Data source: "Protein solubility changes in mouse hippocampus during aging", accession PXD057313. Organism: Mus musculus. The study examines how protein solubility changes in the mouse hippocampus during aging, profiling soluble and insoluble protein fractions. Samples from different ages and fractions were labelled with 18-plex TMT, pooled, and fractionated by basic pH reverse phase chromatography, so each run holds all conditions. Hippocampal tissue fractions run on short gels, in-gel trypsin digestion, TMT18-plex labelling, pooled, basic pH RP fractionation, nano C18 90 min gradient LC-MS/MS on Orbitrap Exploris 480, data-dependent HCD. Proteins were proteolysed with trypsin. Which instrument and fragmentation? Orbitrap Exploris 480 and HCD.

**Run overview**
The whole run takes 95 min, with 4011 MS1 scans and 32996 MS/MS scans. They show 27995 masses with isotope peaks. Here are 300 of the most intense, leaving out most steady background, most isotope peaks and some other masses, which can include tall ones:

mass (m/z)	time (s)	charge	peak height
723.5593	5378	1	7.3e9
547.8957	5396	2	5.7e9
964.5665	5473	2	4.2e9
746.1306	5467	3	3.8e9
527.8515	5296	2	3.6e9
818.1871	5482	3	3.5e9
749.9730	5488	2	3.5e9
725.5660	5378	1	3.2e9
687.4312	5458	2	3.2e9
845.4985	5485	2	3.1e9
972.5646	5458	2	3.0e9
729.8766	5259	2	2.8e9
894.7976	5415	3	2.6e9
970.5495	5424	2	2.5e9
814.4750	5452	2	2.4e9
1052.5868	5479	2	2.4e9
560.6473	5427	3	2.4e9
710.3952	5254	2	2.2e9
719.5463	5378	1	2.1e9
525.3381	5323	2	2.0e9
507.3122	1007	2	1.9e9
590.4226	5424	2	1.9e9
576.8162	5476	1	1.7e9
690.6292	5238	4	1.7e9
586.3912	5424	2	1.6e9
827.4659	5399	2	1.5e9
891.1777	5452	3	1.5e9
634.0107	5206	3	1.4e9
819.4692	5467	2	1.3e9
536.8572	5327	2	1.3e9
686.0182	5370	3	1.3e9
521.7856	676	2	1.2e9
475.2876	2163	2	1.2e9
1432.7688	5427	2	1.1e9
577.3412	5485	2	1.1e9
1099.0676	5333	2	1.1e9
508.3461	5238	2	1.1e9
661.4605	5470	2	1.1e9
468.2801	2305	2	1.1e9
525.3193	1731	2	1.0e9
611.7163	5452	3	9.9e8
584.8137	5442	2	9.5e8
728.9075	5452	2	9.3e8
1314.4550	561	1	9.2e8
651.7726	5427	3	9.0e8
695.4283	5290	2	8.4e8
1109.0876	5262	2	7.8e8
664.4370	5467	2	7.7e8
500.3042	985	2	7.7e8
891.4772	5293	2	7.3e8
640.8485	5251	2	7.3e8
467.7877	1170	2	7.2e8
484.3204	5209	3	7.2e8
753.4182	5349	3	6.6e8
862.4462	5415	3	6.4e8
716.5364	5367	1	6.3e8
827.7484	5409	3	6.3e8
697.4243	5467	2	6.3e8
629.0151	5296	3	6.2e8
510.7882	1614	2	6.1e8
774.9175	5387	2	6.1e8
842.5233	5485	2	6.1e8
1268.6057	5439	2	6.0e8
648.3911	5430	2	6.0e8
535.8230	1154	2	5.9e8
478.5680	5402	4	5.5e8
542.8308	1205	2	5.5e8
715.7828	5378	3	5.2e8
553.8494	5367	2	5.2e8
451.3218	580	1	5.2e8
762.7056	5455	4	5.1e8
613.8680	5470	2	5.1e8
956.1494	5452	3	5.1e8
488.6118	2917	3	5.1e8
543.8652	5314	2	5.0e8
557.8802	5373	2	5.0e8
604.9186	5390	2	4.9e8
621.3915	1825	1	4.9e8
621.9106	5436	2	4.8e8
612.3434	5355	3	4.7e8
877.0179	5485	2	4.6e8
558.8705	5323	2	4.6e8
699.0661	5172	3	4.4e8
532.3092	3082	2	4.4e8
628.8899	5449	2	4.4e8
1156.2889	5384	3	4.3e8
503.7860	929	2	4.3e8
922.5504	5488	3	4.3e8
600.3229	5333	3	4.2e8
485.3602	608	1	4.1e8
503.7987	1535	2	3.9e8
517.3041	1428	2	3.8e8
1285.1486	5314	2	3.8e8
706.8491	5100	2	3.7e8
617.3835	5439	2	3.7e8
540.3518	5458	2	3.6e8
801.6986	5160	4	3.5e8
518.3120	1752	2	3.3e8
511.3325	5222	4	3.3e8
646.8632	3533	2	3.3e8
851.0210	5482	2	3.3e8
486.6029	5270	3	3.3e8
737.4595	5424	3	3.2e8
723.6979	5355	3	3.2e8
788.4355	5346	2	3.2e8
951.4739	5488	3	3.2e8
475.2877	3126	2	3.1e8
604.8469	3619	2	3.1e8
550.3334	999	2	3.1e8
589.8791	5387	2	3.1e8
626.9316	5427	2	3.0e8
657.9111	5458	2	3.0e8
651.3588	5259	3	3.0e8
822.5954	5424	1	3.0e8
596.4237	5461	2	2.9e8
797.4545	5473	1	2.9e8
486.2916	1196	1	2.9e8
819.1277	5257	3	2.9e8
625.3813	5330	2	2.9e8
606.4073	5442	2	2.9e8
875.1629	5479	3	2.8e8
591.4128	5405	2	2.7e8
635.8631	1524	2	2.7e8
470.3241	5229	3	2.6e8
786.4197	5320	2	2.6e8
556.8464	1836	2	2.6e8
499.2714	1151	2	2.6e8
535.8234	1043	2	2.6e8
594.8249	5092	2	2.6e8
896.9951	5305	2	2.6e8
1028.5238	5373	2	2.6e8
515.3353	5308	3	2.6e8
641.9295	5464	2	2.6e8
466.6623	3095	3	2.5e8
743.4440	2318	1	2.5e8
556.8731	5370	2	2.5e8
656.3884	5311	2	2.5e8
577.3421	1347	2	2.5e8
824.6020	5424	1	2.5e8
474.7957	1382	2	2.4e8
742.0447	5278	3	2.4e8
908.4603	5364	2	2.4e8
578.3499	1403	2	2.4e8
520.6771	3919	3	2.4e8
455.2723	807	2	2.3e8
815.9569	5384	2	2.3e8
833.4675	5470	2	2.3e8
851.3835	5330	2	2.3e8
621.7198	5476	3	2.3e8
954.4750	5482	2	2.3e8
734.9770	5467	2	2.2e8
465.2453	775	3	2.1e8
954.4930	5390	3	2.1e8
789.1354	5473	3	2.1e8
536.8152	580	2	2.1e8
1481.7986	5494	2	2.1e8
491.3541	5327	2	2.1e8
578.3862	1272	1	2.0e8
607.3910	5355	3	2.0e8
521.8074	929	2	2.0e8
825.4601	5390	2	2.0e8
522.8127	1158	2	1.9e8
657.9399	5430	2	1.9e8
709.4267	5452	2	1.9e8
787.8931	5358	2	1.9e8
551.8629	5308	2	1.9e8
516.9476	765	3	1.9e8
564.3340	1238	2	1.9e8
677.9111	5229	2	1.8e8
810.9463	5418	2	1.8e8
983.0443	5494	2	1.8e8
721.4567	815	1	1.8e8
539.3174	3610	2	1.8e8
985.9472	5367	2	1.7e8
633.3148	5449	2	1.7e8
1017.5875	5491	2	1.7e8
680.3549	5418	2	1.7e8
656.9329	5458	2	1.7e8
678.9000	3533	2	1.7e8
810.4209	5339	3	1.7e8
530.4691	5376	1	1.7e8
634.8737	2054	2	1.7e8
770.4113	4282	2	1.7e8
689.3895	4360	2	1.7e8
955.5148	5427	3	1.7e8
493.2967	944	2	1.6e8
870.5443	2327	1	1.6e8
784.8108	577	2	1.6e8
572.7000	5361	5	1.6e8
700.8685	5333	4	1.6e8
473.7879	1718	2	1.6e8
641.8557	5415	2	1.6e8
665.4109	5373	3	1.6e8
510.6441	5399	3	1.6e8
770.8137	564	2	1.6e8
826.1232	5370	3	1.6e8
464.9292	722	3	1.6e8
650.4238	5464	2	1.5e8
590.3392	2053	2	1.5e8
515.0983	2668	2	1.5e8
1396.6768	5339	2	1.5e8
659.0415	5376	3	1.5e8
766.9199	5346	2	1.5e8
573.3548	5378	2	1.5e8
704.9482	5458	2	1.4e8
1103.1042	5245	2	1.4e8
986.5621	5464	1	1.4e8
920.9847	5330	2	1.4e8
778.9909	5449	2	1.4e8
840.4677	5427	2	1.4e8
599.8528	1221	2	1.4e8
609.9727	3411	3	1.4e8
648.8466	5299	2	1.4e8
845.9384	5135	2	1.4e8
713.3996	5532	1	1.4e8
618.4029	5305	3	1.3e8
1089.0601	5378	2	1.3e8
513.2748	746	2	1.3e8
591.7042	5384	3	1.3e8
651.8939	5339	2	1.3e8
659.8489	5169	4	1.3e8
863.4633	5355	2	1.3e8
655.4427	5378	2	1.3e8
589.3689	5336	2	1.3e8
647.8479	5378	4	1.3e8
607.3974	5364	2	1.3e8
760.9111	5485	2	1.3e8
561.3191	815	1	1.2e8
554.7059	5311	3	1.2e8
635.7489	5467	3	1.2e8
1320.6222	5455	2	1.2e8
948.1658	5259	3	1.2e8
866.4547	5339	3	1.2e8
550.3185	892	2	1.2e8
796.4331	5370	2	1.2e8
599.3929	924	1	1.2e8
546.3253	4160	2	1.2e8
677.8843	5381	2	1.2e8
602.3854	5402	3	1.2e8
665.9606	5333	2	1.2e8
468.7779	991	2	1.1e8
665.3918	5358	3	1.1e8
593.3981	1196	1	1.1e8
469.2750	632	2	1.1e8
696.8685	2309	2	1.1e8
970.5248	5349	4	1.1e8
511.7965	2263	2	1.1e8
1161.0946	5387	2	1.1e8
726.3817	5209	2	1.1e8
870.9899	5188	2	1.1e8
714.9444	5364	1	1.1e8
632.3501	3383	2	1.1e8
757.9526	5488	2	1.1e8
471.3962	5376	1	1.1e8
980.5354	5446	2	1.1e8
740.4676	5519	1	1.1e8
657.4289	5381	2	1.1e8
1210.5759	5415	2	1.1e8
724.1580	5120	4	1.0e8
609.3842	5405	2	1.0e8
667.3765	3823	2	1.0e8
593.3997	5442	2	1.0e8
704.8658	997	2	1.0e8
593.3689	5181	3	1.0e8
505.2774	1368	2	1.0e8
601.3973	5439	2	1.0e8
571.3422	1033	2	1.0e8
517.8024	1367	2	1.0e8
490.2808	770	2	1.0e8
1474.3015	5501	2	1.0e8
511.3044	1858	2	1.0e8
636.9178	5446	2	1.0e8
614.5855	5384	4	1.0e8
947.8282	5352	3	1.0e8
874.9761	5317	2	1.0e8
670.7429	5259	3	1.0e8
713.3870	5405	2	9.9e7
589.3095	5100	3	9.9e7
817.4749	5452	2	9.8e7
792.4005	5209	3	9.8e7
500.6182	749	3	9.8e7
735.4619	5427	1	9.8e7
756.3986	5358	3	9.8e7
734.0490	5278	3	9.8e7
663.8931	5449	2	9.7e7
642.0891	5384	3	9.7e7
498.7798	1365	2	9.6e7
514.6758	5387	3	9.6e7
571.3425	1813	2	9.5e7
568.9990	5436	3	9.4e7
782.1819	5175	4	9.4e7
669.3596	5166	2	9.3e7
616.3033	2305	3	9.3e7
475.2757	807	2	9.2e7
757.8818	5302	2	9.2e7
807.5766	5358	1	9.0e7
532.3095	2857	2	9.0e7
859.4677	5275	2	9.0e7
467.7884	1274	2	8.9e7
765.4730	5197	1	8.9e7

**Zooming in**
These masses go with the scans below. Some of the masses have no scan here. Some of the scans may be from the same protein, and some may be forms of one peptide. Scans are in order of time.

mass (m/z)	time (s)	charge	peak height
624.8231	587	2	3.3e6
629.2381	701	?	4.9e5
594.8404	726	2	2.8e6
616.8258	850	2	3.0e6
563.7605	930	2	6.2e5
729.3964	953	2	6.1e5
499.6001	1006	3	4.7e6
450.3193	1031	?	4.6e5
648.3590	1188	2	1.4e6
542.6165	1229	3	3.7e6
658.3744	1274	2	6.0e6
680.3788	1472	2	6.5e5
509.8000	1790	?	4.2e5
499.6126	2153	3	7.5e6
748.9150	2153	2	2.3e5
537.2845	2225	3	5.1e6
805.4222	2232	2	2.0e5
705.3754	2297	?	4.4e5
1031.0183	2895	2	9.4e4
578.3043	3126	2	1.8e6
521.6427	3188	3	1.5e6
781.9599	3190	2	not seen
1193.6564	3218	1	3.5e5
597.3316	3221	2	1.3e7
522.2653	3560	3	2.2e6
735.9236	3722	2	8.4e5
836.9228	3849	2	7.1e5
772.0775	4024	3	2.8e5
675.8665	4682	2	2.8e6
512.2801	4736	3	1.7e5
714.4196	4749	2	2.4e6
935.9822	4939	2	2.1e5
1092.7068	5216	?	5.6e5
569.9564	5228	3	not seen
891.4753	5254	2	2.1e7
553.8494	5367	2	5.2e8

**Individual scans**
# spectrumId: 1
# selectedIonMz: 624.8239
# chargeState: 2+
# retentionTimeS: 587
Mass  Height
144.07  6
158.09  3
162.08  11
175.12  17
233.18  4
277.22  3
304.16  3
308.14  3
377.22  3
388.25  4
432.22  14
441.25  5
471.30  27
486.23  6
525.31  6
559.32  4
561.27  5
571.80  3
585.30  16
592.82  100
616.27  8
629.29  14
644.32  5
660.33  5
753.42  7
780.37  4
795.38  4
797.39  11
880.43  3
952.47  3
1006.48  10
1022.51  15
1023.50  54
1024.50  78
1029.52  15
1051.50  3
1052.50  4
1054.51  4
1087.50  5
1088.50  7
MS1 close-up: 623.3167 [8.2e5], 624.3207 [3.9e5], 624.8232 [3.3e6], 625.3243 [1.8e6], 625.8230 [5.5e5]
Peak labels:
y(1)-17 158.09
y(1) 175.12
y(2) 304.16
y(3) 432.22
b(2)-64 525.31
y(4) 561.27
precursor-64^2 592.82
y(5) 660.33
b(4)-64 753.42
y(6)-17 780.37
y(6) 797.39
Candidate: [TMTpro]-M[Oxidation]HVEQER 90%
Source protein: Scaffold attachment factor B1 (Safb, D3YXK2)

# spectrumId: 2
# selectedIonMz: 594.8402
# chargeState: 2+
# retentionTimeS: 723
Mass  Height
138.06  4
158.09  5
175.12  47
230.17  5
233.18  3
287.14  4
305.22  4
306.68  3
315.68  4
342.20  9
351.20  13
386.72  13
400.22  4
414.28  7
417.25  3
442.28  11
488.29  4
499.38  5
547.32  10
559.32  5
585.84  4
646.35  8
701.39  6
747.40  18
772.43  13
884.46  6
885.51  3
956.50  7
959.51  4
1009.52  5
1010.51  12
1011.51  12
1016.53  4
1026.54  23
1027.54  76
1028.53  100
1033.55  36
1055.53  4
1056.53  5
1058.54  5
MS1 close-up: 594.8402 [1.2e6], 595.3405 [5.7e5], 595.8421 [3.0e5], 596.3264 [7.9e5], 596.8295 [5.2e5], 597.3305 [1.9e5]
Peak labels:
y(1)-17 158.09
y(1) 175.12
y(2)-17 287.14
cleaved tag 305.22
b(4)-18^2 342.20
b(4)^2 351.20
b(5)^2 386.72
y(3)-17 400.22
a(1) 414.28
y(3) 417.25
b(1) 442.28
y(4) 488.29
y(5) 559.32
precursor-18^2 585.84
y(6) 646.35
b(4) 701.39
y(7) 747.40
b(5) 772.43
b(6) 885.51
Candidate: [TMTpro]-HTSAALER 99%
Source protein: Phosphatase and actin regulator 1 (Phactr1, Q2M3X8)

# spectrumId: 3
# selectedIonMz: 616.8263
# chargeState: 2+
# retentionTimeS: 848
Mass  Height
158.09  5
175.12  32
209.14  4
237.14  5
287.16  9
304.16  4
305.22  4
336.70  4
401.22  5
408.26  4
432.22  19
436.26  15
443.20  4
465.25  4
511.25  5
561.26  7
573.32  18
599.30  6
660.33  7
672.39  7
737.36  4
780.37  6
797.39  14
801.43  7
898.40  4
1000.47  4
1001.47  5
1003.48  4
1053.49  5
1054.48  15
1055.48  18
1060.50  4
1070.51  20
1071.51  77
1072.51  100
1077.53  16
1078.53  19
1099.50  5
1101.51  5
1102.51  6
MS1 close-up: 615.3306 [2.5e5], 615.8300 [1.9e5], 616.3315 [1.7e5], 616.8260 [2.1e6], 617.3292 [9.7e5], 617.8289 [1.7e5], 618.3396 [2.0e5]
Compared with scan 1, this peptide measures about 16.00 Da lighter. The peaks in common include scan 1's y(1), y(2), y(3), y(4), y(5) and y(6).
Peak labels:
y(1)-17 158.09
y(1) 175.12
y(2) 304.16
cleaved tag 305.22
b(4)^2 401.22
a(1) 408.26
y(3) 432.22
b(1) 436.26
b(5)^2 465.25
y(4) 561.26
b(2) 573.32
y(5) 660.33
b(3) 672.39
y(6)-17 780.37
y(6) 797.39
b(4) 801.43
Candidate: [TMTpro]-MHVEQER 99%
Source protein: Scaffold attachment factor B1 (Safb, D3YXK2)

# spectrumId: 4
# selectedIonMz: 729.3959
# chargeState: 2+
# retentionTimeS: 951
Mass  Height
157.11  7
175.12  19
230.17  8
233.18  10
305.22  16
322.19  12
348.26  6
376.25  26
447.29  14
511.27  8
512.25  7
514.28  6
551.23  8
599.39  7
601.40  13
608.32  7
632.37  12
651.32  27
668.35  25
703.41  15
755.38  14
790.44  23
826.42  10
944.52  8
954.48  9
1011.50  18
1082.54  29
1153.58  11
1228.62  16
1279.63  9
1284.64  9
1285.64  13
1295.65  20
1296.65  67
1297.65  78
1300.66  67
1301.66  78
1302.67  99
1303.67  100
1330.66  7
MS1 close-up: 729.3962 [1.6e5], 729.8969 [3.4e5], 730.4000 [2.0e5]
Peak labels:
y(1)-18 157.11
y(1) 175.12
cleaved tag 305.22
a(1) 348.26
b(1) 376.25
b(2) 447.29
y(6) 514.28
b(5) 632.37
y(8)-17 651.32
y(8) 668.35
b(6) 703.41
y(9) 755.38
b(7) 790.44
y(10) 826.42
b(9) 944.52
y(12) 954.48
y(13) 1011.50
y(14) 1082.54
Candidate: [TMTpro]-AAGGAASPGPGGGAR 99%
Source protein: OTU domain-containing protein 7A (Otud7a, Q8R554)

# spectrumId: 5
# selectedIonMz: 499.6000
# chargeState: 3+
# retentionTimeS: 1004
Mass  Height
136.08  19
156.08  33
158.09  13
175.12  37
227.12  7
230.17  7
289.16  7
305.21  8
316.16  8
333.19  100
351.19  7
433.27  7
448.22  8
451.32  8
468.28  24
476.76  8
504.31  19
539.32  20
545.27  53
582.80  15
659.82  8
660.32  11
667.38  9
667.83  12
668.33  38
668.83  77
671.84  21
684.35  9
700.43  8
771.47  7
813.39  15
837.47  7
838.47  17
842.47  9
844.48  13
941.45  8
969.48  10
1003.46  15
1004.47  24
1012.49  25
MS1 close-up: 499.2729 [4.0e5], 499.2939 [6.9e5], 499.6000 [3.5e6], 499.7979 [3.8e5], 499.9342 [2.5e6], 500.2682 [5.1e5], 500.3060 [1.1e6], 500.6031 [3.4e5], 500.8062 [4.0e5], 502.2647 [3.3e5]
Peak labels:
immonium Y 136.08
y(1)-17 158.09
y(1) 175.12
cleaved tag 305.21
y(3)-17 316.16
y(3) 333.19
y(6)^2 351.19
y(4) 448.22
b(1) 468.28
b(5)^2 476.76
b(2) 539.32
y(5) 545.27
b(7)^2 582.80
b(3) 667.38
y(6)-17 684.35
y(7)-17 813.39
y(8)-17 941.45
y(9)-17 1012.49
Candidate: [TMTpro]-YAQERPDTGR 99%
Source protein: Voltage-dependent P/Q-type calcium channel subunit alpha-1A (Cacna1a, P97445)

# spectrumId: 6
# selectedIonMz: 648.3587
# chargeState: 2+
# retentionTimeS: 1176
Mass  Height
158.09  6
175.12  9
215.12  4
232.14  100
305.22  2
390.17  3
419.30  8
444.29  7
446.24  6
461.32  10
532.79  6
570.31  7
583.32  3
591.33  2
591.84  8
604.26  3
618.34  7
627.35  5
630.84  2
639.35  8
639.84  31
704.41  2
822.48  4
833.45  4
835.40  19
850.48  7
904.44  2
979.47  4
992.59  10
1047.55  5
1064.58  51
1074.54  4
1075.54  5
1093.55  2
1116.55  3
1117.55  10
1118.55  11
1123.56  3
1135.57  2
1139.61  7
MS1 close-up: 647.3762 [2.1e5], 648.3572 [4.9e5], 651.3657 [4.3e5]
Peak labels:
y(1)-17 158.09
y(1) 175.12
y(2)-17 215.12
y(2) 232.14
cleaved tag 305.22
internal PYE 390.17
y(4) 446.24
b(1) 461.32
b(6)^2 532.79
internal PYEVD 604.26
precursor-18^2 639.35
precursor-17^2 639.84
b(3)-17 704.41
a(4) 822.48
b(4)-17 833.45
y(7) 835.40
b(4) 850.48
b(6)-17 1047.55
b(6) 1064.58
Candidate: [TMTpro]-RPYEVDGR 98%
Source protein: Scaffold attachment factor B1 (Safb, D3YXK2)

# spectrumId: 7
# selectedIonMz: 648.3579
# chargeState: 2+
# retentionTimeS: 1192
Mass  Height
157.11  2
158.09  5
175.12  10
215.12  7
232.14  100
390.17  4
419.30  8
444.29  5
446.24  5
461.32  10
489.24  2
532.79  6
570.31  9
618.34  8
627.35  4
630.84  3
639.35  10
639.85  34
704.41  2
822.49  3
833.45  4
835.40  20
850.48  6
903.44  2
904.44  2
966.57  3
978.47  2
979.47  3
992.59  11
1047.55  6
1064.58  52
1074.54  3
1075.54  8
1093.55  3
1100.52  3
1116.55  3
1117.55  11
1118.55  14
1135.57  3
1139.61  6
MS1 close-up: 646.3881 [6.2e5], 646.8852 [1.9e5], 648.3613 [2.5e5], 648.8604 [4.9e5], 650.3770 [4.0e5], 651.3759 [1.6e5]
The same precursor as scan 6 and at about the same time. The peaks in common include scan 6's b(1), b(4), b(6), b(6)^2, y(1), y(2), y(4) and y(7).
Peak labels:
y(1)-18 157.11
y(1)-17 158.09
y(1) 175.12
y(2)-17 215.12
y(2) 232.14
internal PYE 390.17
y(4) 446.24
b(1) 461.32
internal PYEV 489.24
b(6)^2 532.79
precursor-18^2 639.35
precursor-17^2 639.85
b(3)-17 704.41
a(4) 822.49
b(4)-17 833.45
y(7) 835.40
b(4) 850.48
b(6)-17 1047.55
b(6) 1064.58
Candidate: [TMTpro]-RPYEVDGR 98%
Source protein: Scaffold attachment factor B1 (Safb, D3YXK2)

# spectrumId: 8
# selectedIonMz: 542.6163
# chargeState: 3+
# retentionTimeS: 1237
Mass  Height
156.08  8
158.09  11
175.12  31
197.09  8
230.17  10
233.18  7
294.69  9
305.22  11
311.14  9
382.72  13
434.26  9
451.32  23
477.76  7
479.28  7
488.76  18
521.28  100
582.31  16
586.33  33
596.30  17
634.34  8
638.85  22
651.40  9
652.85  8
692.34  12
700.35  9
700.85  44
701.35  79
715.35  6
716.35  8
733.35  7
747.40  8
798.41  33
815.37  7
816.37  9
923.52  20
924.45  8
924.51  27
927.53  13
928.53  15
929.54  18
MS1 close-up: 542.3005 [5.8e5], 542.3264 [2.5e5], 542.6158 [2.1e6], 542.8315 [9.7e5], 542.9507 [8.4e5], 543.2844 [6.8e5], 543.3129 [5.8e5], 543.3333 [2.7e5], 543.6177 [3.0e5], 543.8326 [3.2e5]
Peak labels:
y(1)-17 158.09
y(1) 175.12
cleaved tag 305.22
b(4)^2 382.72
b(2) 479.28
b(6)^2 488.76
precursor-64^3 521.28
y(5)-64 586.33
b(8)^2 596.30
b(9)^2 652.85
b(4)-17 747.40
y(7)-64 798.41
Candidate: [TMTpro]-SSERPDTNLM[Oxidation]R 99%
Source protein: Regulating synaptic membrane exocytosis 2 (Rims2, D9HP81)

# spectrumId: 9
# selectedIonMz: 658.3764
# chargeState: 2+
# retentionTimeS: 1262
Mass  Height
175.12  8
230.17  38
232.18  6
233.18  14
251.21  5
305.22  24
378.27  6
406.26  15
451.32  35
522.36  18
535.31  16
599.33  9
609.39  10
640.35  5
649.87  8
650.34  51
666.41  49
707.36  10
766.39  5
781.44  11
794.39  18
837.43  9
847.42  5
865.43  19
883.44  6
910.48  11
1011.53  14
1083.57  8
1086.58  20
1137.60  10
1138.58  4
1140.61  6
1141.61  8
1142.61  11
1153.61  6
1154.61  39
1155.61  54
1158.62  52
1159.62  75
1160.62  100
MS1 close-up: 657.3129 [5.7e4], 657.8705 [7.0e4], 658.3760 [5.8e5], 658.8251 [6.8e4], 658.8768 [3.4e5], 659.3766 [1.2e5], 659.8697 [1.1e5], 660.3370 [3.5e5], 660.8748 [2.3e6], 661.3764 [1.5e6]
Peak labels:
cleaved tag 305.22
a(1) 378.27
b(1) 406.26
y(1) 451.32
y(2) 522.36
b(2) 535.31
y(3) 609.39
b(3) 650.34
y(4) 666.41
b(4) 707.36
a(5) 766.39
y(5) 781.44
b(5) 794.39
a(6) 837.43
b(6)-18 847.42
b(6) 865.43
y(6) 910.48
Candidate: [TMTpro]-TEDGSAK[TMTpro] 99%
Source protein: Sodium/calcium exchanger 2 (Slc8a2, Q8K596)

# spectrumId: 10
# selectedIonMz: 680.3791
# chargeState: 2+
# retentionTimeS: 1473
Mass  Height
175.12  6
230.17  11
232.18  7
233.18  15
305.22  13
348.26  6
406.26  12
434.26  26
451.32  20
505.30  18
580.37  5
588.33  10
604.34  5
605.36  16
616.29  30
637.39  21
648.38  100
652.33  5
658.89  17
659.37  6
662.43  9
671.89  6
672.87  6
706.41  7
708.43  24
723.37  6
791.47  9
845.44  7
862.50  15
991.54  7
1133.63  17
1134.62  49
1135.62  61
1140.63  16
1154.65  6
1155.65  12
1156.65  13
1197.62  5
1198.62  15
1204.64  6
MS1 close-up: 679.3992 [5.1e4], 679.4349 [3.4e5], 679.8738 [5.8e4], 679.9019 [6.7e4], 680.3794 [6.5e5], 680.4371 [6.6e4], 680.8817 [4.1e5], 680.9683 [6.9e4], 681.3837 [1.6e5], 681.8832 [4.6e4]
Peak labels:
cleaved tag 305.22
a(1) 406.26
b(1) 434.26
y(1) 451.32
b(2) 505.30
y(2) 580.37
b(3)-64 588.33
y(3) 637.39
precursor-64^2 648.38
b(3) 652.33
b(4)-64 659.37
y(4) 708.43
b(4) 723.37
y(5)-64 791.47
b(6)-64 845.44
y(6)-64 862.50
Candidate: [TMTpro]-EAM[Oxidation]AGEK[TMTpro] 99%
Source protein: IQ motif and SEC7 domain-containing protein 3 (Iqsec3, Q3TES0)

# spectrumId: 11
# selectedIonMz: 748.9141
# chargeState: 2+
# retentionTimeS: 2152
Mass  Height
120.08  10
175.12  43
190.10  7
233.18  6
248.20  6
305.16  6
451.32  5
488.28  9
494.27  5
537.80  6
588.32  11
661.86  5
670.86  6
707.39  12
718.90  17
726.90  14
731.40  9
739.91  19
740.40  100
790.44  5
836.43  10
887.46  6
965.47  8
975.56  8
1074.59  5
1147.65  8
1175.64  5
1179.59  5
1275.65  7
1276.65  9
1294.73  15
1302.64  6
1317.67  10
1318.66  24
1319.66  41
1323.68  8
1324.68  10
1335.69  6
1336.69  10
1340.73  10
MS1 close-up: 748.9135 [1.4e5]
Peak labels:
immonium F 120.08
y(1) 175.12
y(2)-17 305.16
y(4) 494.27
b(7)^2 537.80
b(8)^2 588.32
b(9)^2 661.86
y(6) 707.39
precursor-18^2 739.91
precursor-17^2 740.40
b(4) 790.44
y(7) 836.43
b(5)-17 887.46
y(8) 965.47
b(7) 1074.59
a(8) 1147.65
b(8) 1175.64
Candidate: [TMTpro]-AREENVATFR 99%
Source protein: Neurexin-3 (Nrxn3, Q6P9K9)

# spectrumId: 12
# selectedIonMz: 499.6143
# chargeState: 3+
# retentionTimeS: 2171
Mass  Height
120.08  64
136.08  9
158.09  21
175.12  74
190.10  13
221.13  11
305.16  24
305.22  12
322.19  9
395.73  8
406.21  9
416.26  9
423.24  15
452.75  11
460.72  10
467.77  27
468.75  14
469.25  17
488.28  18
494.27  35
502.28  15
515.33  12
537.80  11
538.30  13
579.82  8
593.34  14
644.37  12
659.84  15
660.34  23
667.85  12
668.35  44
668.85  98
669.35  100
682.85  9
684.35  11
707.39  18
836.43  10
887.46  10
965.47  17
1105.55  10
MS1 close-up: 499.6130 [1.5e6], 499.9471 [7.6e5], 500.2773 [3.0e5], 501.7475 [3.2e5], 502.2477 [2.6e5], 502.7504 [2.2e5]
The same neutral mass as scan 11, in a different charge state and at about the same time. Recurring here: that scan's b(7)^2, y(1), y(4), y(6), y(7) and y(8).
Peak labels:
immonium F 120.08
y(1)-17 158.09
y(1) 175.12
y(2)-17 305.16
cleaved tag 305.22
y(2) 322.19
b(4)^2 395.73
y(3)-17 406.21
y(3) 423.24
b(5)^2 452.75
y(4) 494.27
b(6)^2 502.28
b(2)-17 515.33
b(7)^2 537.80
b(7)^2 iso1 538.30
y(5) 593.34
b(3)-17 644.37
y(6) 707.39
y(7) 836.43
b(5)-17 887.46
y(8) 965.47
Candidate: [TMTpro]-AREENVATFR 99%
Source protein: Neurexin-3 (Nrxn3, Q6P9K9)

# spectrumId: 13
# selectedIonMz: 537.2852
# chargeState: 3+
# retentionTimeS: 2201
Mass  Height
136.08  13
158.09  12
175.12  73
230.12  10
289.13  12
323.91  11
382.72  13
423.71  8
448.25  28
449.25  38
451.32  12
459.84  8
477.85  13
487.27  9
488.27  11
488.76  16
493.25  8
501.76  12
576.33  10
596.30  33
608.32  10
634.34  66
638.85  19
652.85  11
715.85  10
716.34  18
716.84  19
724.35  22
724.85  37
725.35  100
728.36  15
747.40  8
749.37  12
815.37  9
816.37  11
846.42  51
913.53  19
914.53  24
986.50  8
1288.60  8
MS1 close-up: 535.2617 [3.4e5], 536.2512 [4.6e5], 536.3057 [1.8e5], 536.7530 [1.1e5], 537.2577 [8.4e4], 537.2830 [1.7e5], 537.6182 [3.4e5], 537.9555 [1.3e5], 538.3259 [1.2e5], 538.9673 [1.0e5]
Compared with scan 8, the neutral mass is about 15.99 Da lighter. Shared peaks include scan 8's b(4)^2, b(6)^2, b(8)^2, b(9)^2 and y(1).
Peak labels:
y(1)-17 158.09
y(1) 175.12
y(2)-17 289.13
b(4)^2 382.72
y(7)^2 423.71
b(6)^2 488.76
y(8)-17^2 493.25
y(8)^2 501.76
b(8)^2 596.30
b(3) 608.32
y(5) 634.34
b(9)^2 652.85
b(4)-17 747.40
y(6) 749.37
y(7) 846.42
Candidate: [TMTpro]-SSERPDTNLMR 99%
Source protein: Regulating synaptic membrane exocytosis 2 (Rims2, D9HP81)

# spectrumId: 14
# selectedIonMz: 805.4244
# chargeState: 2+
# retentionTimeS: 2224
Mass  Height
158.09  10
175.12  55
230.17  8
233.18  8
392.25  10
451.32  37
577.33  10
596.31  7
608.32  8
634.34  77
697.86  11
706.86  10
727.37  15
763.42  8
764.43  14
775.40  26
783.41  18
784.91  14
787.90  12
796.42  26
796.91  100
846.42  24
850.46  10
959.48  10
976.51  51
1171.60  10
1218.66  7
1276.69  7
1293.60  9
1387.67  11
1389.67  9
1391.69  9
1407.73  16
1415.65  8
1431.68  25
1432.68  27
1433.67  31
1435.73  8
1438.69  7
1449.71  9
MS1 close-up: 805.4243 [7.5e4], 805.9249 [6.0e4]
Same neutral mass as scan 13, at another charge and at about the same time. The peaks in common include scan 13's b(3), b(8)^2, y(1), y(5) and y(7).
Peak labels:
y(1)-17 158.09
y(1) 175.12
b(1) 392.25
b(8)^2 596.31
b(3) 608.32
y(5) 634.34
b(4) 764.43
precursor-18^2 796.42
precursor-17^2 796.91
y(7) 846.42
b(6)-17 959.48
b(6) 976.51
a(10) 1407.73
b(10) 1435.73
Candidate: [TMTpro]-SSERPDTNLMR 98%
Source protein: Regulating synaptic membrane exocytosis 2 (Rims2, D9HP81)

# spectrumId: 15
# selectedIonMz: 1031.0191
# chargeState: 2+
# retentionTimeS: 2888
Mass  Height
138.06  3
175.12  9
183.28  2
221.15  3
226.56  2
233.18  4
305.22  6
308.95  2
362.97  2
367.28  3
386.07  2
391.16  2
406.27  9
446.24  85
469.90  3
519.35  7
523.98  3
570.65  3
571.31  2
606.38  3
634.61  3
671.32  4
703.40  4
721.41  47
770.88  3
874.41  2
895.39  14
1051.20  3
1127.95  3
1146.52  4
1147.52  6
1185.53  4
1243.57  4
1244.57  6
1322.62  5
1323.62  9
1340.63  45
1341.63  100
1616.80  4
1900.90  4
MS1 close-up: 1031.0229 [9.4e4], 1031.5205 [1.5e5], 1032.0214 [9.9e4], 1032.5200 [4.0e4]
Peak labels:
y(1) 175.12
cleaved tag 305.22
b(1) 406.27
y(4) 446.24
b(2) 519.35
b(3) 606.38
y(6)-18 671.32
b(4)-18 703.40
b(4) 721.41
y(8) 874.41
y(12) 1146.52
y(12) iso1 1147.52
y(13) 1243.57
y(14)-18 1322.62
y(14) 1340.63
Candidate: [TMTpro]-TLSDPPGGASQGQDPSSR 99%
Source protein: Capping protein, Arp2/3 and myosin-I linker protein 3 (Carmil3, Q3UFQ8)

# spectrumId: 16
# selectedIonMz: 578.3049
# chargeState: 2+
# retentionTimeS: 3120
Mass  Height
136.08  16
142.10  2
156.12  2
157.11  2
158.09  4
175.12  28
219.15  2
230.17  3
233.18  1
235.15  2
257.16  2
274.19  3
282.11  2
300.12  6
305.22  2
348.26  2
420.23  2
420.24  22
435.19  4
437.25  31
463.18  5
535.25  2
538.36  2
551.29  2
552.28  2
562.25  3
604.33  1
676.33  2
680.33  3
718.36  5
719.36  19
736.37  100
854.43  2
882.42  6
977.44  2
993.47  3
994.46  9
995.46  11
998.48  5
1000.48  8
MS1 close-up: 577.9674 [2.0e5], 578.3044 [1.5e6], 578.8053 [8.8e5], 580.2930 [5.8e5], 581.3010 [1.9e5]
Peak labels:
immonium Y 136.08
y(1)-18 157.11
y(1)-17 158.09
y(1) 175.12
y(2)-17 257.16
y(2) 274.19
internal PSD-18 282.11
internal PSD 300.12
cleaved tag 305.22
y(3)-17 420.23
b(1) 420.24
y(3) 437.25
internal PSDY 463.18
y(4)-17 535.25
y(4) 552.28
internal PSDYV 562.25
b(3) 604.33
y(6)-18 718.36
b(4) 719.36
y(6) 736.37
a(5) 854.43
b(5) 882.42
Candidate: [TMTpro]-DPSDYVR 99%
Source protein: RNA-binding protein 42 (Rbm42, Q91V81)

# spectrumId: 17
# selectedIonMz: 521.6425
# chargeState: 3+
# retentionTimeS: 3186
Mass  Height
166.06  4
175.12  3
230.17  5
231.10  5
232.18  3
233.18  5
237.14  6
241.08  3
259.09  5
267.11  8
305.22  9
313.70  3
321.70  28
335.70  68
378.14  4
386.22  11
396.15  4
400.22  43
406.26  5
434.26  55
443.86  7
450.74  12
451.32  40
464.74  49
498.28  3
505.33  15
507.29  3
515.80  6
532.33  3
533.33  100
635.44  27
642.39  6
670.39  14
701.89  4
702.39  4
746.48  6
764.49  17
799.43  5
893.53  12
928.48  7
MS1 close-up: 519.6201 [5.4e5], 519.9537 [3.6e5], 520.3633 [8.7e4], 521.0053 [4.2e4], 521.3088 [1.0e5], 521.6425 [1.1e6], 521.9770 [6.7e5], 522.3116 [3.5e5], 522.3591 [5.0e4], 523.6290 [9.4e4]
Peak labels:
internal EE-28 231.10
internal VH 237.14
internal EE-18 241.08
internal EE 259.09
internal HE 267.11
cleaved tag 305.22
b(3)^2 335.70
internal HEE-18 378.14
internal HEE 396.15
b(4)^2 400.22
a(1) 406.26
b(1) 434.26
y(1) 451.32
b(5)^2 464.74
a(2) 505.33
y(6)-17^2 507.29
y(6)^2 515.80
b(2) 533.33
y(3) 635.44
a(3) 642.39
b(3) 670.39
y(4)-18 746.48
y(4) 764.49
b(4) 799.43
y(5) 893.53
b(5) 928.48
Candidate: [TMTpro]-EVHEELAK[TMTpro] 99%
Source protein: Zinc finger MYM-type protein 4 (Zmym4, A2A791)

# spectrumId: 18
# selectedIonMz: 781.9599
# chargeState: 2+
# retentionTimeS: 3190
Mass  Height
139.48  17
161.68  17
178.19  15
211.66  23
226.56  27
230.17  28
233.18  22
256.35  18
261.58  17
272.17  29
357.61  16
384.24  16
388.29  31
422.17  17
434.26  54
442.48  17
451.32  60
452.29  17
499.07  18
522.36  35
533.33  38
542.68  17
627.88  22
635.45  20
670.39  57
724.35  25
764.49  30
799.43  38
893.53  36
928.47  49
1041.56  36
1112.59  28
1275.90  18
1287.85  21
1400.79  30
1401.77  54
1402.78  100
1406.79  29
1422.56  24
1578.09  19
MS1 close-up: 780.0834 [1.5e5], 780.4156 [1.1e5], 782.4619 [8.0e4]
Same neutral mass as scan 17, at another charge and at about the same time. Recurring here: scan 17's b(2), b(3), b(4), b(5), y(1), y(3), y(4) and y(5).
Peak labels:
b(1) 434.26
y(1) 451.32
y(2) 522.36
b(2) 533.33
y(3) 635.45
b(3) 670.39
y(4) 764.49
b(4) 799.43
y(5) 893.53
b(5) 928.47
b(6) 1041.56
b(7) 1112.59
Candidate: [TMTpro]-EVHEELAK[TMTpro] 99%
Source protein: Zinc finger MYM-type protein 4 (Zmym4, A2A791)

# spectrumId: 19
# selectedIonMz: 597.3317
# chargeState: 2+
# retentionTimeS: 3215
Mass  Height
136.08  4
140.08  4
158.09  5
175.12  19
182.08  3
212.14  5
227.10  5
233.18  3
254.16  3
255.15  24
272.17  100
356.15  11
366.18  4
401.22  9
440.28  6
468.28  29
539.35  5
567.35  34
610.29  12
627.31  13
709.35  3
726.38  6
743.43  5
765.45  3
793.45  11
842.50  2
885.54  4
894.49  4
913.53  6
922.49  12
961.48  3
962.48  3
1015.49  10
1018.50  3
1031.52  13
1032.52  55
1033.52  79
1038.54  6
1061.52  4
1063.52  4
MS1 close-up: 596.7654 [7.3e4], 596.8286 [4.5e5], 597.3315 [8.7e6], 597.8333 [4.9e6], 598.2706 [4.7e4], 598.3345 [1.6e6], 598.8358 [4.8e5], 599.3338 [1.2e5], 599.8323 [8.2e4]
Peak labels:
immonium Y 136.08
y(1)-17 158.09
y(1) 175.12
internal PE 227.10
y(2)-18 254.16
y(2)-17 255.15
y(2) 272.17
internal PEE 356.15
y(3) 401.22
a(1) 440.28
b(1) 468.28
a(2) 539.35
b(2) 567.35
y(5)-17 610.29
y(5) 627.31
y(6)-17 709.35
y(6) 726.38
a(4) 765.45
b(4) 793.45
a(5) 894.49
b(5) 922.49
Candidate: [TMTpro]-YVPEEPR 99%
Source protein: Apical junction component 1 homolog (Ajm1, A2AJA9)

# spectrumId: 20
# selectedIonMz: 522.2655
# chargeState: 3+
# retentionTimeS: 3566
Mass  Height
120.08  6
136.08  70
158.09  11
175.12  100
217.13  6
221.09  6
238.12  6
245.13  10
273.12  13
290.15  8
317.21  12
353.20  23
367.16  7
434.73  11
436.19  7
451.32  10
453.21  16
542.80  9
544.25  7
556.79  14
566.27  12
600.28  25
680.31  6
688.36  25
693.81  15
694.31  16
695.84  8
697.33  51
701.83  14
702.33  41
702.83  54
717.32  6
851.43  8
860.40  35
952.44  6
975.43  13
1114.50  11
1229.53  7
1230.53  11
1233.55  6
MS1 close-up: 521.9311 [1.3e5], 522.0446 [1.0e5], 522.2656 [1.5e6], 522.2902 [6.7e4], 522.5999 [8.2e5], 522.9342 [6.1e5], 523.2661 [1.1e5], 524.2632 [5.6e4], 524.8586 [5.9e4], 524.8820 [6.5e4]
Peak labels:
immonium F 120.08
immonium Y 136.08
y(1)-17 158.09
y(1) 175.12
internal PF-28 217.13
internal PF 245.13
y(2)-17 273.12
y(2) 290.15
b(3)^2 353.20
b(4)^2 434.73
y(3)-17 436.19
y(3) 453.21
b(6)^2 556.79
y(8)^2 566.27
y(4) 600.28
y(5)-17 680.31
b(3)-17 688.36
b(8)^2 695.84
y(5) 697.33
b(4)-17 851.43
y(6) 860.40
y(7) 975.43
y(8)-17 1114.50
Candidate: [TMTpro]-ERDYPFYDR 99%
Source protein: RNA-binding protein 15 (Rbm15, Q0VBL3)

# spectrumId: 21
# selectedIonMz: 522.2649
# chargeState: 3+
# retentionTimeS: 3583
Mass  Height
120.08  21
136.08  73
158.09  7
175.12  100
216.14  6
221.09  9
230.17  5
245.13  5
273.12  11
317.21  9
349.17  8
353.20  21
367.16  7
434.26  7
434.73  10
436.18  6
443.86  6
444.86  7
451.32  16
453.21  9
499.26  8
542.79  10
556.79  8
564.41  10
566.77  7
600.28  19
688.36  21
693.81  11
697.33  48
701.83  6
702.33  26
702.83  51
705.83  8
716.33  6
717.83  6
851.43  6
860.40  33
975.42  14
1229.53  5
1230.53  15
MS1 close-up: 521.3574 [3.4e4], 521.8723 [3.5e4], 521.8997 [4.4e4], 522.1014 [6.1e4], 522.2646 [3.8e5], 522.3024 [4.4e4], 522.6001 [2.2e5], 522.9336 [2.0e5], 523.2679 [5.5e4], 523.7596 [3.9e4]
Same precursor as scan 20 and at about the same time. Recurring here: scan 20's b(4)^2, b(6)^2, y(1), y(3), y(4), y(5), y(6) and y(7).
Peak labels:
immonium F 120.08
immonium Y 136.08
y(1)-17 158.09
y(1) 175.12
internal PF 245.13
y(2)-17 273.12
y(5)^2 349.17
b(3)^2 353.20
b(1) 434.26
b(4)^2 434.73
y(3)-17 436.18
y(3) 453.21
b(6)^2 556.79
y(4) 600.28
b(3)-17 688.36
y(5) 697.33
b(4)-17 851.43
y(6) 860.40
y(7) 975.42
Candidate: [TMTpro]-ERDYPFYDR 99%
Source protein: RNA-binding protein 15 (Rbm15, Q0VBL3)

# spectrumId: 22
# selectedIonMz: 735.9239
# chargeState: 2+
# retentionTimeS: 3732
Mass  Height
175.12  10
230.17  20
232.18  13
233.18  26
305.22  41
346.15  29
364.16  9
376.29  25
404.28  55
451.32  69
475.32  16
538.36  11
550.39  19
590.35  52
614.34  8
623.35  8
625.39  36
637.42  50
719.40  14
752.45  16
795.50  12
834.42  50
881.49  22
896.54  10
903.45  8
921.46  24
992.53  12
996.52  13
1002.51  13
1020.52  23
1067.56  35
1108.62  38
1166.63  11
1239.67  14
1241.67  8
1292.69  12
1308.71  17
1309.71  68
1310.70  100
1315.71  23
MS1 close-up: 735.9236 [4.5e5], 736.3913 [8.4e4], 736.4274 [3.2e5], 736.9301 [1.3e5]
Peak labels:
cleaved tag 305.22
a(1) 376.29
b(1) 404.28
y(1) 451.32
b(2) 475.32
y(2) 550.39
b(3) 590.35
y(3) 637.42
b(4) 719.40
y(4) 752.45
b(5) 834.42
y(5) 881.49
b(6)-18 903.45
b(6) 921.46
a(7) 992.53
y(6) 996.52
b(7)-18 1002.51
b(7) 1020.52
y(7) 1067.56
Candidate: [TMTpro]-VADEDSVK[TMTpro] 99%
Source protein: Terminal nucleotidyltransferase 4B (Tent4b, Q68ED3)

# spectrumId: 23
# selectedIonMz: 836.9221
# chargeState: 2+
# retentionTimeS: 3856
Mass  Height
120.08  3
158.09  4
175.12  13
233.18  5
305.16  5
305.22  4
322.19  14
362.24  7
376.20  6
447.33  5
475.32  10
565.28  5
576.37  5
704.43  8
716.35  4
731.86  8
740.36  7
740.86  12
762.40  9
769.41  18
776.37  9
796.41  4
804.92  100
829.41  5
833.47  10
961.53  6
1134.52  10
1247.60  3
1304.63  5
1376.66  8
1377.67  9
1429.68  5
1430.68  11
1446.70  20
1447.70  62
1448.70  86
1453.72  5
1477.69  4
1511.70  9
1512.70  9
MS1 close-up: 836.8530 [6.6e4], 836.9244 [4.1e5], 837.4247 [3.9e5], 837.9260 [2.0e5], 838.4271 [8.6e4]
Peak labels:
immonium F 120.08
y(1)-17 158.09
y(1) 175.12
y(2)-17 305.16
cleaved tag 305.22
y(2) 322.19
b(1) 362.24
a(2) 447.33
b(2) 475.32
y(4) 565.28
b(3) 576.37
b(4) 704.43
y(6)-64 776.37
precursor-64^2 804.92
b(5) 833.47
b(6) 961.53
y(9)-64 1134.52
Candidate: [TMTpro]-GITQEQM[Oxidation]NEFR 99%
Source protein: Alpha-actinin-2 (Actn2, Q9JI91)

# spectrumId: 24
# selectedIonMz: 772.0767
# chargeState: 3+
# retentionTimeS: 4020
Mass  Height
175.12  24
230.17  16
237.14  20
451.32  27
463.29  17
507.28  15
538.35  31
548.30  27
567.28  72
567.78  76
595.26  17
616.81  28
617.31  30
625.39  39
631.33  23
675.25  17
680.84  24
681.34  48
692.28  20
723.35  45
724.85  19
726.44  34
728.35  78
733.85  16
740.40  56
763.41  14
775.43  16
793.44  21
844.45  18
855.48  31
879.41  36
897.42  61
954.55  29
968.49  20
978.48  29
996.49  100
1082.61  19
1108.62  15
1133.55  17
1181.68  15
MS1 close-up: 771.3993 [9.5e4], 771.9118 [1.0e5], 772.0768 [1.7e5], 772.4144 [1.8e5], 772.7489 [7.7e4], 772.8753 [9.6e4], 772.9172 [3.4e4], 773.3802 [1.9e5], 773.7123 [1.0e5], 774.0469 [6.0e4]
Peak labels:
internal VH 237.14
y(1) 451.32
b(2) 507.28
y(2) 538.35
b(8)^2 567.28
b(8)^2 iso1 567.78
b(9)^2 616.81
b(9)^2 iso1 617.31
y(3) 625.39
b(10)^2 680.84
b(4) 723.35
y(4) 726.44
y(5) 855.48
b(6)-18 879.41
b(6) 897.42
y(6) 954.55
a(7) 968.49
b(7)-18 978.48
b(7) 996.49
y(7) 1082.61
b(8) 1133.55
y(8) 1181.68
Candidate: [TMTpro]-SDTDSSVHVQVETSSK[TMTpro] 99%
Source protein: Teneurin-4 (Tenm4, Q3UHK6)

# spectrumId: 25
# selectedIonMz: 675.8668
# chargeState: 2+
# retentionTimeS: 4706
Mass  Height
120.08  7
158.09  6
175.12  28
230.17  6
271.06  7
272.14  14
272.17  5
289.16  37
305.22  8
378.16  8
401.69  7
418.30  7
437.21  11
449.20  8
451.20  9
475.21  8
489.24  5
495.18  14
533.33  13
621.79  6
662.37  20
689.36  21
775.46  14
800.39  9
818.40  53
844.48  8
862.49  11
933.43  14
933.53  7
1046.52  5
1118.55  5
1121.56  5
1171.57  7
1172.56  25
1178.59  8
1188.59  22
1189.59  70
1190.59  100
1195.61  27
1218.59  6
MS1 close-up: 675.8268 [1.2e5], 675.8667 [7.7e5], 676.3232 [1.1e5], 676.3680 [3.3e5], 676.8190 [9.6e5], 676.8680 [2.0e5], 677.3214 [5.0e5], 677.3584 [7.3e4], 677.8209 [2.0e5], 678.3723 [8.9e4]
Peak labels:
y(1)-17 158.09
y(1) 175.12
y(2)-17 272.14
y(2) 289.16
cleaved tag 305.22
b(1) 418.30
y(4) 489.24
b(2) 533.33
b(3) 662.37
y(6) 689.36
b(4) 775.46
y(7)-18 800.39
y(7) 818.40
b(5)-18 844.48
b(5) 862.49
y(8) 933.43
b(6) 933.53
Candidate: [TMTpro]-LDELSAENR 99%
Source protein: IQ motif and SEC7 domain-containing protein 3 (Iqsec3, Q3TES0)

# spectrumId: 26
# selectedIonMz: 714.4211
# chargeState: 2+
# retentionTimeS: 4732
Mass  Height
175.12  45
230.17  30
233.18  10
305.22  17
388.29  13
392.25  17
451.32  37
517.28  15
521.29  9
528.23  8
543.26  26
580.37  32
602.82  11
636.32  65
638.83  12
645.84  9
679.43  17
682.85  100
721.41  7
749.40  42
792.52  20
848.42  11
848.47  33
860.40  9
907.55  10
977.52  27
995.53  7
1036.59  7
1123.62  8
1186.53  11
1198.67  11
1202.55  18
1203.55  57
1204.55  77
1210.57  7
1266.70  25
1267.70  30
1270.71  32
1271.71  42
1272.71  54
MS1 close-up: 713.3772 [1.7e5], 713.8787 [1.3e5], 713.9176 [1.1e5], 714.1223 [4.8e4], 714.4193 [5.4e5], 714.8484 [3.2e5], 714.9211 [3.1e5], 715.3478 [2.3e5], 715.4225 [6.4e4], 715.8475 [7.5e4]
Peak labels:
cleaved tag 305.22
b(1) 392.25
y(1) 451.32
b(2) 521.29
y(2) 580.37
b(3) 636.32
y(3) 679.43
a(4) 721.41
b(4) 749.40
y(4) 792.52
b(5) 848.47
y(5) 907.55
b(6) 977.52
y(6) 1036.59
Candidate: [TMTpro]-SEDLVEK[TMTpro] 75% / [TMTpro]-SEDIVEK[TMTpro] 20%
Source protein: Ubiquitin thioesterase otulin (Otulin, Q3UCV8) (or a close relative)

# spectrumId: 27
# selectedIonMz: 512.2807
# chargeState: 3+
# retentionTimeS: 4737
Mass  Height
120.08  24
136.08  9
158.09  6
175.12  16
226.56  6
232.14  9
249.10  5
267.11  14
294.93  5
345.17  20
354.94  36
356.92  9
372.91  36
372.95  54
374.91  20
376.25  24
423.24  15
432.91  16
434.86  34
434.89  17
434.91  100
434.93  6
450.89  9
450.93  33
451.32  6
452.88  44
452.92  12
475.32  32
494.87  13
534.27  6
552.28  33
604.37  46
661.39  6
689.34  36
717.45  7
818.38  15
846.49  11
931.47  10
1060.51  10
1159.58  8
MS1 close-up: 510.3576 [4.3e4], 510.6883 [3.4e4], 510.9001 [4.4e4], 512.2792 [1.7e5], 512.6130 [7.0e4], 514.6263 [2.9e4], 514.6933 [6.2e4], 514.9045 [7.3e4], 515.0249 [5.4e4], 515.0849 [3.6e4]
Peak labels:
immonium F 120.08
y(1)-17 158.09
y(1) 175.12
y(5)^2 345.17
b(1) 376.25
y(3) 423.24
b(2) 475.32
y(4)-18 534.27
y(4) 552.28
b(3) 604.37
y(5) 689.34
b(4) 717.45
y(6) 818.38
b(5) 846.49
y(7) 931.47
y(8) 1060.51
y(9) 1159.58
Candidate: [TMTpro]-AVELEHETFR 99%
Source protein: ATP-dependent DNA helicase Q5 (Recql5, Q8VID5)

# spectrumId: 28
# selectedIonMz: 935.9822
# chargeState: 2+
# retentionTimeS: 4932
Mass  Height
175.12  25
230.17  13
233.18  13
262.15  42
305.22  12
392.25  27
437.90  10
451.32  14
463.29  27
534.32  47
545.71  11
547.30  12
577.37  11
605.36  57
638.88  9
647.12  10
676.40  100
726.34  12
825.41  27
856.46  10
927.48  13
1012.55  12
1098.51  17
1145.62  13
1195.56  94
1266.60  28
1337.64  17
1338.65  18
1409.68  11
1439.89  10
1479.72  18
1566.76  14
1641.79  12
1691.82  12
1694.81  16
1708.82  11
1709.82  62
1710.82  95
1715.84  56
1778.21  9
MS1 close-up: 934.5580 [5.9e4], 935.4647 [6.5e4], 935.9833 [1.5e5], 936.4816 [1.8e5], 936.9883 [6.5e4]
Peak labels:
y(1) 175.12
y(2) 262.15
cleaved tag 305.22
b(1) 392.25
b(2) 463.29
b(3) 534.32
a(4) 577.37
b(4) 605.36
b(5) 676.40
y(6) 726.34
y(7) 825.41
precursor-17^2 927.48
y(10) 1098.51
b(10) 1145.62
y(11) 1195.56
y(12) 1266.60
y(13) 1337.64
y(13) iso1 1338.65
y(15) 1479.72
Candidate: [TMTpro]-SAAAAPGSEVSFTESR 99%
Source protein: Zinc finger protein 608 (Znf608, Q56A10)

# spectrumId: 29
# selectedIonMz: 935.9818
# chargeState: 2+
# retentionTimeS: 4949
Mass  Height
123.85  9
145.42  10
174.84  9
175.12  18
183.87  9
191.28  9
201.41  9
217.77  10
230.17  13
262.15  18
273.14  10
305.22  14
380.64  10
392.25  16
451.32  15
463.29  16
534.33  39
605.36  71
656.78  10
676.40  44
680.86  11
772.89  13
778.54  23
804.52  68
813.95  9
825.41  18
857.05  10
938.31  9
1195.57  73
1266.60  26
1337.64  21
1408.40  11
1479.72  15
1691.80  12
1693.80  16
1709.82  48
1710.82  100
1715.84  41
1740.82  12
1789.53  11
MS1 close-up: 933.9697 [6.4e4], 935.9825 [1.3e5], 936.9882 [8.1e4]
The same precursor as scan 28 and at about the same time. Recurring here: scan 28's b(5), y(1), y(2), y(7), y(11), y(12), y(13) and y(15).
Peak labels:
y(1) 175.12
y(2) 262.15
cleaved tag 305.22
b(1) 392.25
b(2) 463.29
b(3) 534.33
b(4) 605.36
b(5) 676.40
y(7) 825.41
y(11) 1195.57
y(12) 1266.60
y(13) 1337.64
y(15) 1479.72
Candidate: [TMTpro]-SAAAAPGSEVSFTESR 99%
Source protein: Zinc finger protein 608 (Znf608, Q56A10)

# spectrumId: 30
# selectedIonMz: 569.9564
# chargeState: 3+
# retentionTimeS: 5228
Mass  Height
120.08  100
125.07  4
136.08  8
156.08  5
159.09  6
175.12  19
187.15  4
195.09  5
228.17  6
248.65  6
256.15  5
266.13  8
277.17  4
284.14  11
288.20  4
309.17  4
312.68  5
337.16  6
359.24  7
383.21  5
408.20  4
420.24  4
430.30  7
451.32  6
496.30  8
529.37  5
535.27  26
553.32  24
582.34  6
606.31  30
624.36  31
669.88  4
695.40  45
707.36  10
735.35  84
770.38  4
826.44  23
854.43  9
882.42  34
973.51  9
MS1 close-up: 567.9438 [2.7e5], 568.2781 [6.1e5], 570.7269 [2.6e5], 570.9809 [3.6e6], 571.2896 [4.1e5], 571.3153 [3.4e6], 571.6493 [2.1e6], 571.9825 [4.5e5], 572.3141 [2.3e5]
Peak labels:
immonium F 120.08
y(1) 175.12
internal GH 195.09
y(4)^2 248.65
internal AGH 266.13
y(5)^2 277.17
y(2) 288.20
y(6)^2 312.68
internal AAGH 337.16
y(3) 359.24
b(1) 420.24
y(4) 496.30
b(2) 535.27
y(5) 553.32
b(3) 606.31
y(6) 624.36
y(7) 695.40
a(4) 707.36
b(4) 735.35
y(8) 826.44
precursor^2 854.43
b(5) 882.42
y(9) 973.51
Candidate: [TMTpro]-DDAEFMAAGHALR 99%
Source protein: Protein ELFN1 (Elfn1, Q8C8T7)

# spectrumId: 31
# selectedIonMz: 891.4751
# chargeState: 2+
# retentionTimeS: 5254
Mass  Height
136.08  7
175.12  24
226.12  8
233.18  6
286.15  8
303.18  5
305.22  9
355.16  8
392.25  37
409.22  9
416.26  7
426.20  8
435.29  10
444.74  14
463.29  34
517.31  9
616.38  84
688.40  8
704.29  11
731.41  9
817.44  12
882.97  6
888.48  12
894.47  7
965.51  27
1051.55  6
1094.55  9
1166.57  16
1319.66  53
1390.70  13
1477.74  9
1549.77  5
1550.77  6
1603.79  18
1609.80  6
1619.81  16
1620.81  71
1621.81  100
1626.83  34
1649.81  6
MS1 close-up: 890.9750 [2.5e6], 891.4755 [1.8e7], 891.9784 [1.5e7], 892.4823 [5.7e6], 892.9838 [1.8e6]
Peak labels:
immonium Y 136.08
y(1) 175.12
internal PQ 226.12
y(2)-17 286.15
y(2) 303.18
cleaved tag 305.22
internal PQE 355.16
b(1) 392.25
y(3) 416.26
internal APQE 426.20
a(2) 435.29
b(2) 463.29
y(4) 517.31
y(5) 616.38
b(4) 688.40
internal PQEAYD 704.29
y(6) 731.41
b(5) 817.44
b(6) 888.48
y(7) 894.47
y(8) 965.51
b(7) 1051.55
y(9) 1094.55
b(8) 1166.57
y(11) 1319.66
y(12) 1390.70
Candidate: [TMTpro]-SAPQEAYDVTLQR 99%
Source protein: Membrane-associated guanylate kinase, WW and PDZ domain-containing protein 3 (Magi3, Q9EQJ9)

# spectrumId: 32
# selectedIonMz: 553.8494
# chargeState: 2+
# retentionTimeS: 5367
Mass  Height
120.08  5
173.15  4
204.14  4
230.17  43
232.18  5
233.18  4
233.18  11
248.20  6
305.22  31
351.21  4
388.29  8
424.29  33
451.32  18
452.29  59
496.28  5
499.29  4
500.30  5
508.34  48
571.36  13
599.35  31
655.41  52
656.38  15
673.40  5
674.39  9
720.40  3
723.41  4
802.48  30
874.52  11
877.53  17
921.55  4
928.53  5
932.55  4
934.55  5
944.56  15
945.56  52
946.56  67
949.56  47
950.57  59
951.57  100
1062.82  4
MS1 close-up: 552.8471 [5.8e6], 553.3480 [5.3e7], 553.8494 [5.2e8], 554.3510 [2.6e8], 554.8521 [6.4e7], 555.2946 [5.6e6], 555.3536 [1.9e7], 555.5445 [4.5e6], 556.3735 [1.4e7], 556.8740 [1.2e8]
Peak labels:
cleaved tag 305.22
y(1) 451.32
y(2) 508.34
a(5) 571.36
b(5) 599.35
b(6) 656.38
Candidate: [Acetyl]-LLRSSGK[TMTpro] 50% / [Acetyl]-LIRSSGK[TMTpro] 50%
Source protein: Bone morphogenetic protein receptor type-1B (Bmpr1b, P36898) (or a close relative)

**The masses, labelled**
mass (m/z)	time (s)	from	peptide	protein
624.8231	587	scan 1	[TMTpro]-M[Oxidation]HVEQER	Safb
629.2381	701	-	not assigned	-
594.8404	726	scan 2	[TMTpro]-HTSAALER	Phactr1
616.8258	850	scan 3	[TMTpro]-MHVEQER	Safb
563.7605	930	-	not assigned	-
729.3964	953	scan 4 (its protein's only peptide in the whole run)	[TMTpro]-AAGGAASPGPGGGAR	Otud7a (rests on one peptide)
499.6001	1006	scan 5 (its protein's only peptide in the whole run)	[TMTpro]-YAQERPDTGR	Cacna1a (rests on one peptide)
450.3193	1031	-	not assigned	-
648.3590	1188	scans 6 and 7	[TMTpro]-RPYEVDGR	Safb
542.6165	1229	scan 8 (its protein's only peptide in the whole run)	[TMTpro]-SSERPDTNLM[Oxidation]R	Rims2 (rests on one peptide)
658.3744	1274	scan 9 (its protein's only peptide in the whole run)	[TMTpro]-TEDGSAK[TMTpro]	Slc8a2 (rests on one peptide)
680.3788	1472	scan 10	[TMTpro]-EAM[Oxidation]AGEK[TMTpro]	Iqsec3
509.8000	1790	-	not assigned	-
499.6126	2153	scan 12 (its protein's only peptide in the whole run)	[TMTpro]-AREENVATFR	Nrxn3 (rests on one peptide)
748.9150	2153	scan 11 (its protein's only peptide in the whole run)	[TMTpro]-AREENVATFR	Nrxn3 (rests on one peptide)
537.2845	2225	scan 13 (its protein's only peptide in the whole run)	[TMTpro]-SSERPDTNLMR	Rims2 (rests on one peptide)
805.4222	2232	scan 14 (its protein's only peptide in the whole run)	[TMTpro]-SSERPDTNLMR	Rims2 (rests on one peptide)
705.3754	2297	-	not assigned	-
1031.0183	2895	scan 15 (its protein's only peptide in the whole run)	[TMTpro]-TLSDPPGGASQGQDPSSR	Carmil3 (rests on one peptide)
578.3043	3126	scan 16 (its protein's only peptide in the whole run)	[TMTpro]-DPSDYVR	Rbm42 (rests on one peptide)
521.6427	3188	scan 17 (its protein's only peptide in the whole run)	[TMTpro]-EVHEELAK[TMTpro]	Zmym4 (rests on one peptide)
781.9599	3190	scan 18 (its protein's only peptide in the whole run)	[TMTpro]-EVHEELAK[TMTpro]	Zmym4 (rests on one peptide)
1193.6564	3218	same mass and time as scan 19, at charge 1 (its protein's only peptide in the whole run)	[TMTpro]-YVPEEPR	Ajm1 (rests on one peptide)
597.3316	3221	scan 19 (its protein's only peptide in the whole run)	[TMTpro]-YVPEEPR	Ajm1 (rests on one peptide)
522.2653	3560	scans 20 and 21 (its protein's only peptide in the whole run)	[TMTpro]-ERDYPFYDR	Rbm15 (rests on one peptide)
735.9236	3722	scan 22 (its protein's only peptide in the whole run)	[TMTpro]-VADEDSVK[TMTpro]	Tent4b (rests on one peptide)
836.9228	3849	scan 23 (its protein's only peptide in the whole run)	[TMTpro]-GITQEQM[Oxidation]NEFR	Actn2 (rests on one peptide)
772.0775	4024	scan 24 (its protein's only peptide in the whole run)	[TMTpro]-SDTDSSVHVQVETSSK[TMTpro]	Tenm4 (rests on one peptide)
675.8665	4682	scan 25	[TMTpro]-LDELSAENR	Iqsec3
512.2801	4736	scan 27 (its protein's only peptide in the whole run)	[TMTpro]-AVELEHETFR	Recql5 (rests on one peptide)
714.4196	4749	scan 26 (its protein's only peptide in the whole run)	[TMTpro]-SEDLVEK[TMTpro] (I or L uncertain)	Otulin (or a close relative) (rests on one peptide)
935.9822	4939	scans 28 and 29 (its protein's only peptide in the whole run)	[TMTpro]-SAAAAPGSEVSFTESR	Znf608 (rests on one peptide)
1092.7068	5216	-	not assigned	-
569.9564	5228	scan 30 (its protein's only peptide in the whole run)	[TMTpro]-DDAEFMAAGHALR	Elfn1 (rests on one peptide)
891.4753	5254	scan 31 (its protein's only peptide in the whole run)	[TMTpro]-SAPQEAYDVTLQR	Magi3 (rests on one peptide)
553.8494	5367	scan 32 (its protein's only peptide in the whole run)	[Acetyl]-LLRSSGK[TMTpro] (I or L uncertain)	Bmpr1b (or a close relative) (rests on one peptide)

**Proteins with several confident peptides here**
- Scans 1, 3, 6 and 7: 2 peptides of Scaffold attachment factor B1 (Safb, D3YXK2). These scans cover residues 695-701 and 733-740 of its 937 residues.
- Scans 10 and 25: 2 peptides of IQ motif and SEC7 domain-containing protein 3 (Iqsec3, Q3TES0). These scans cover residues 43-51 and 1029-1035 of its 1195 residues.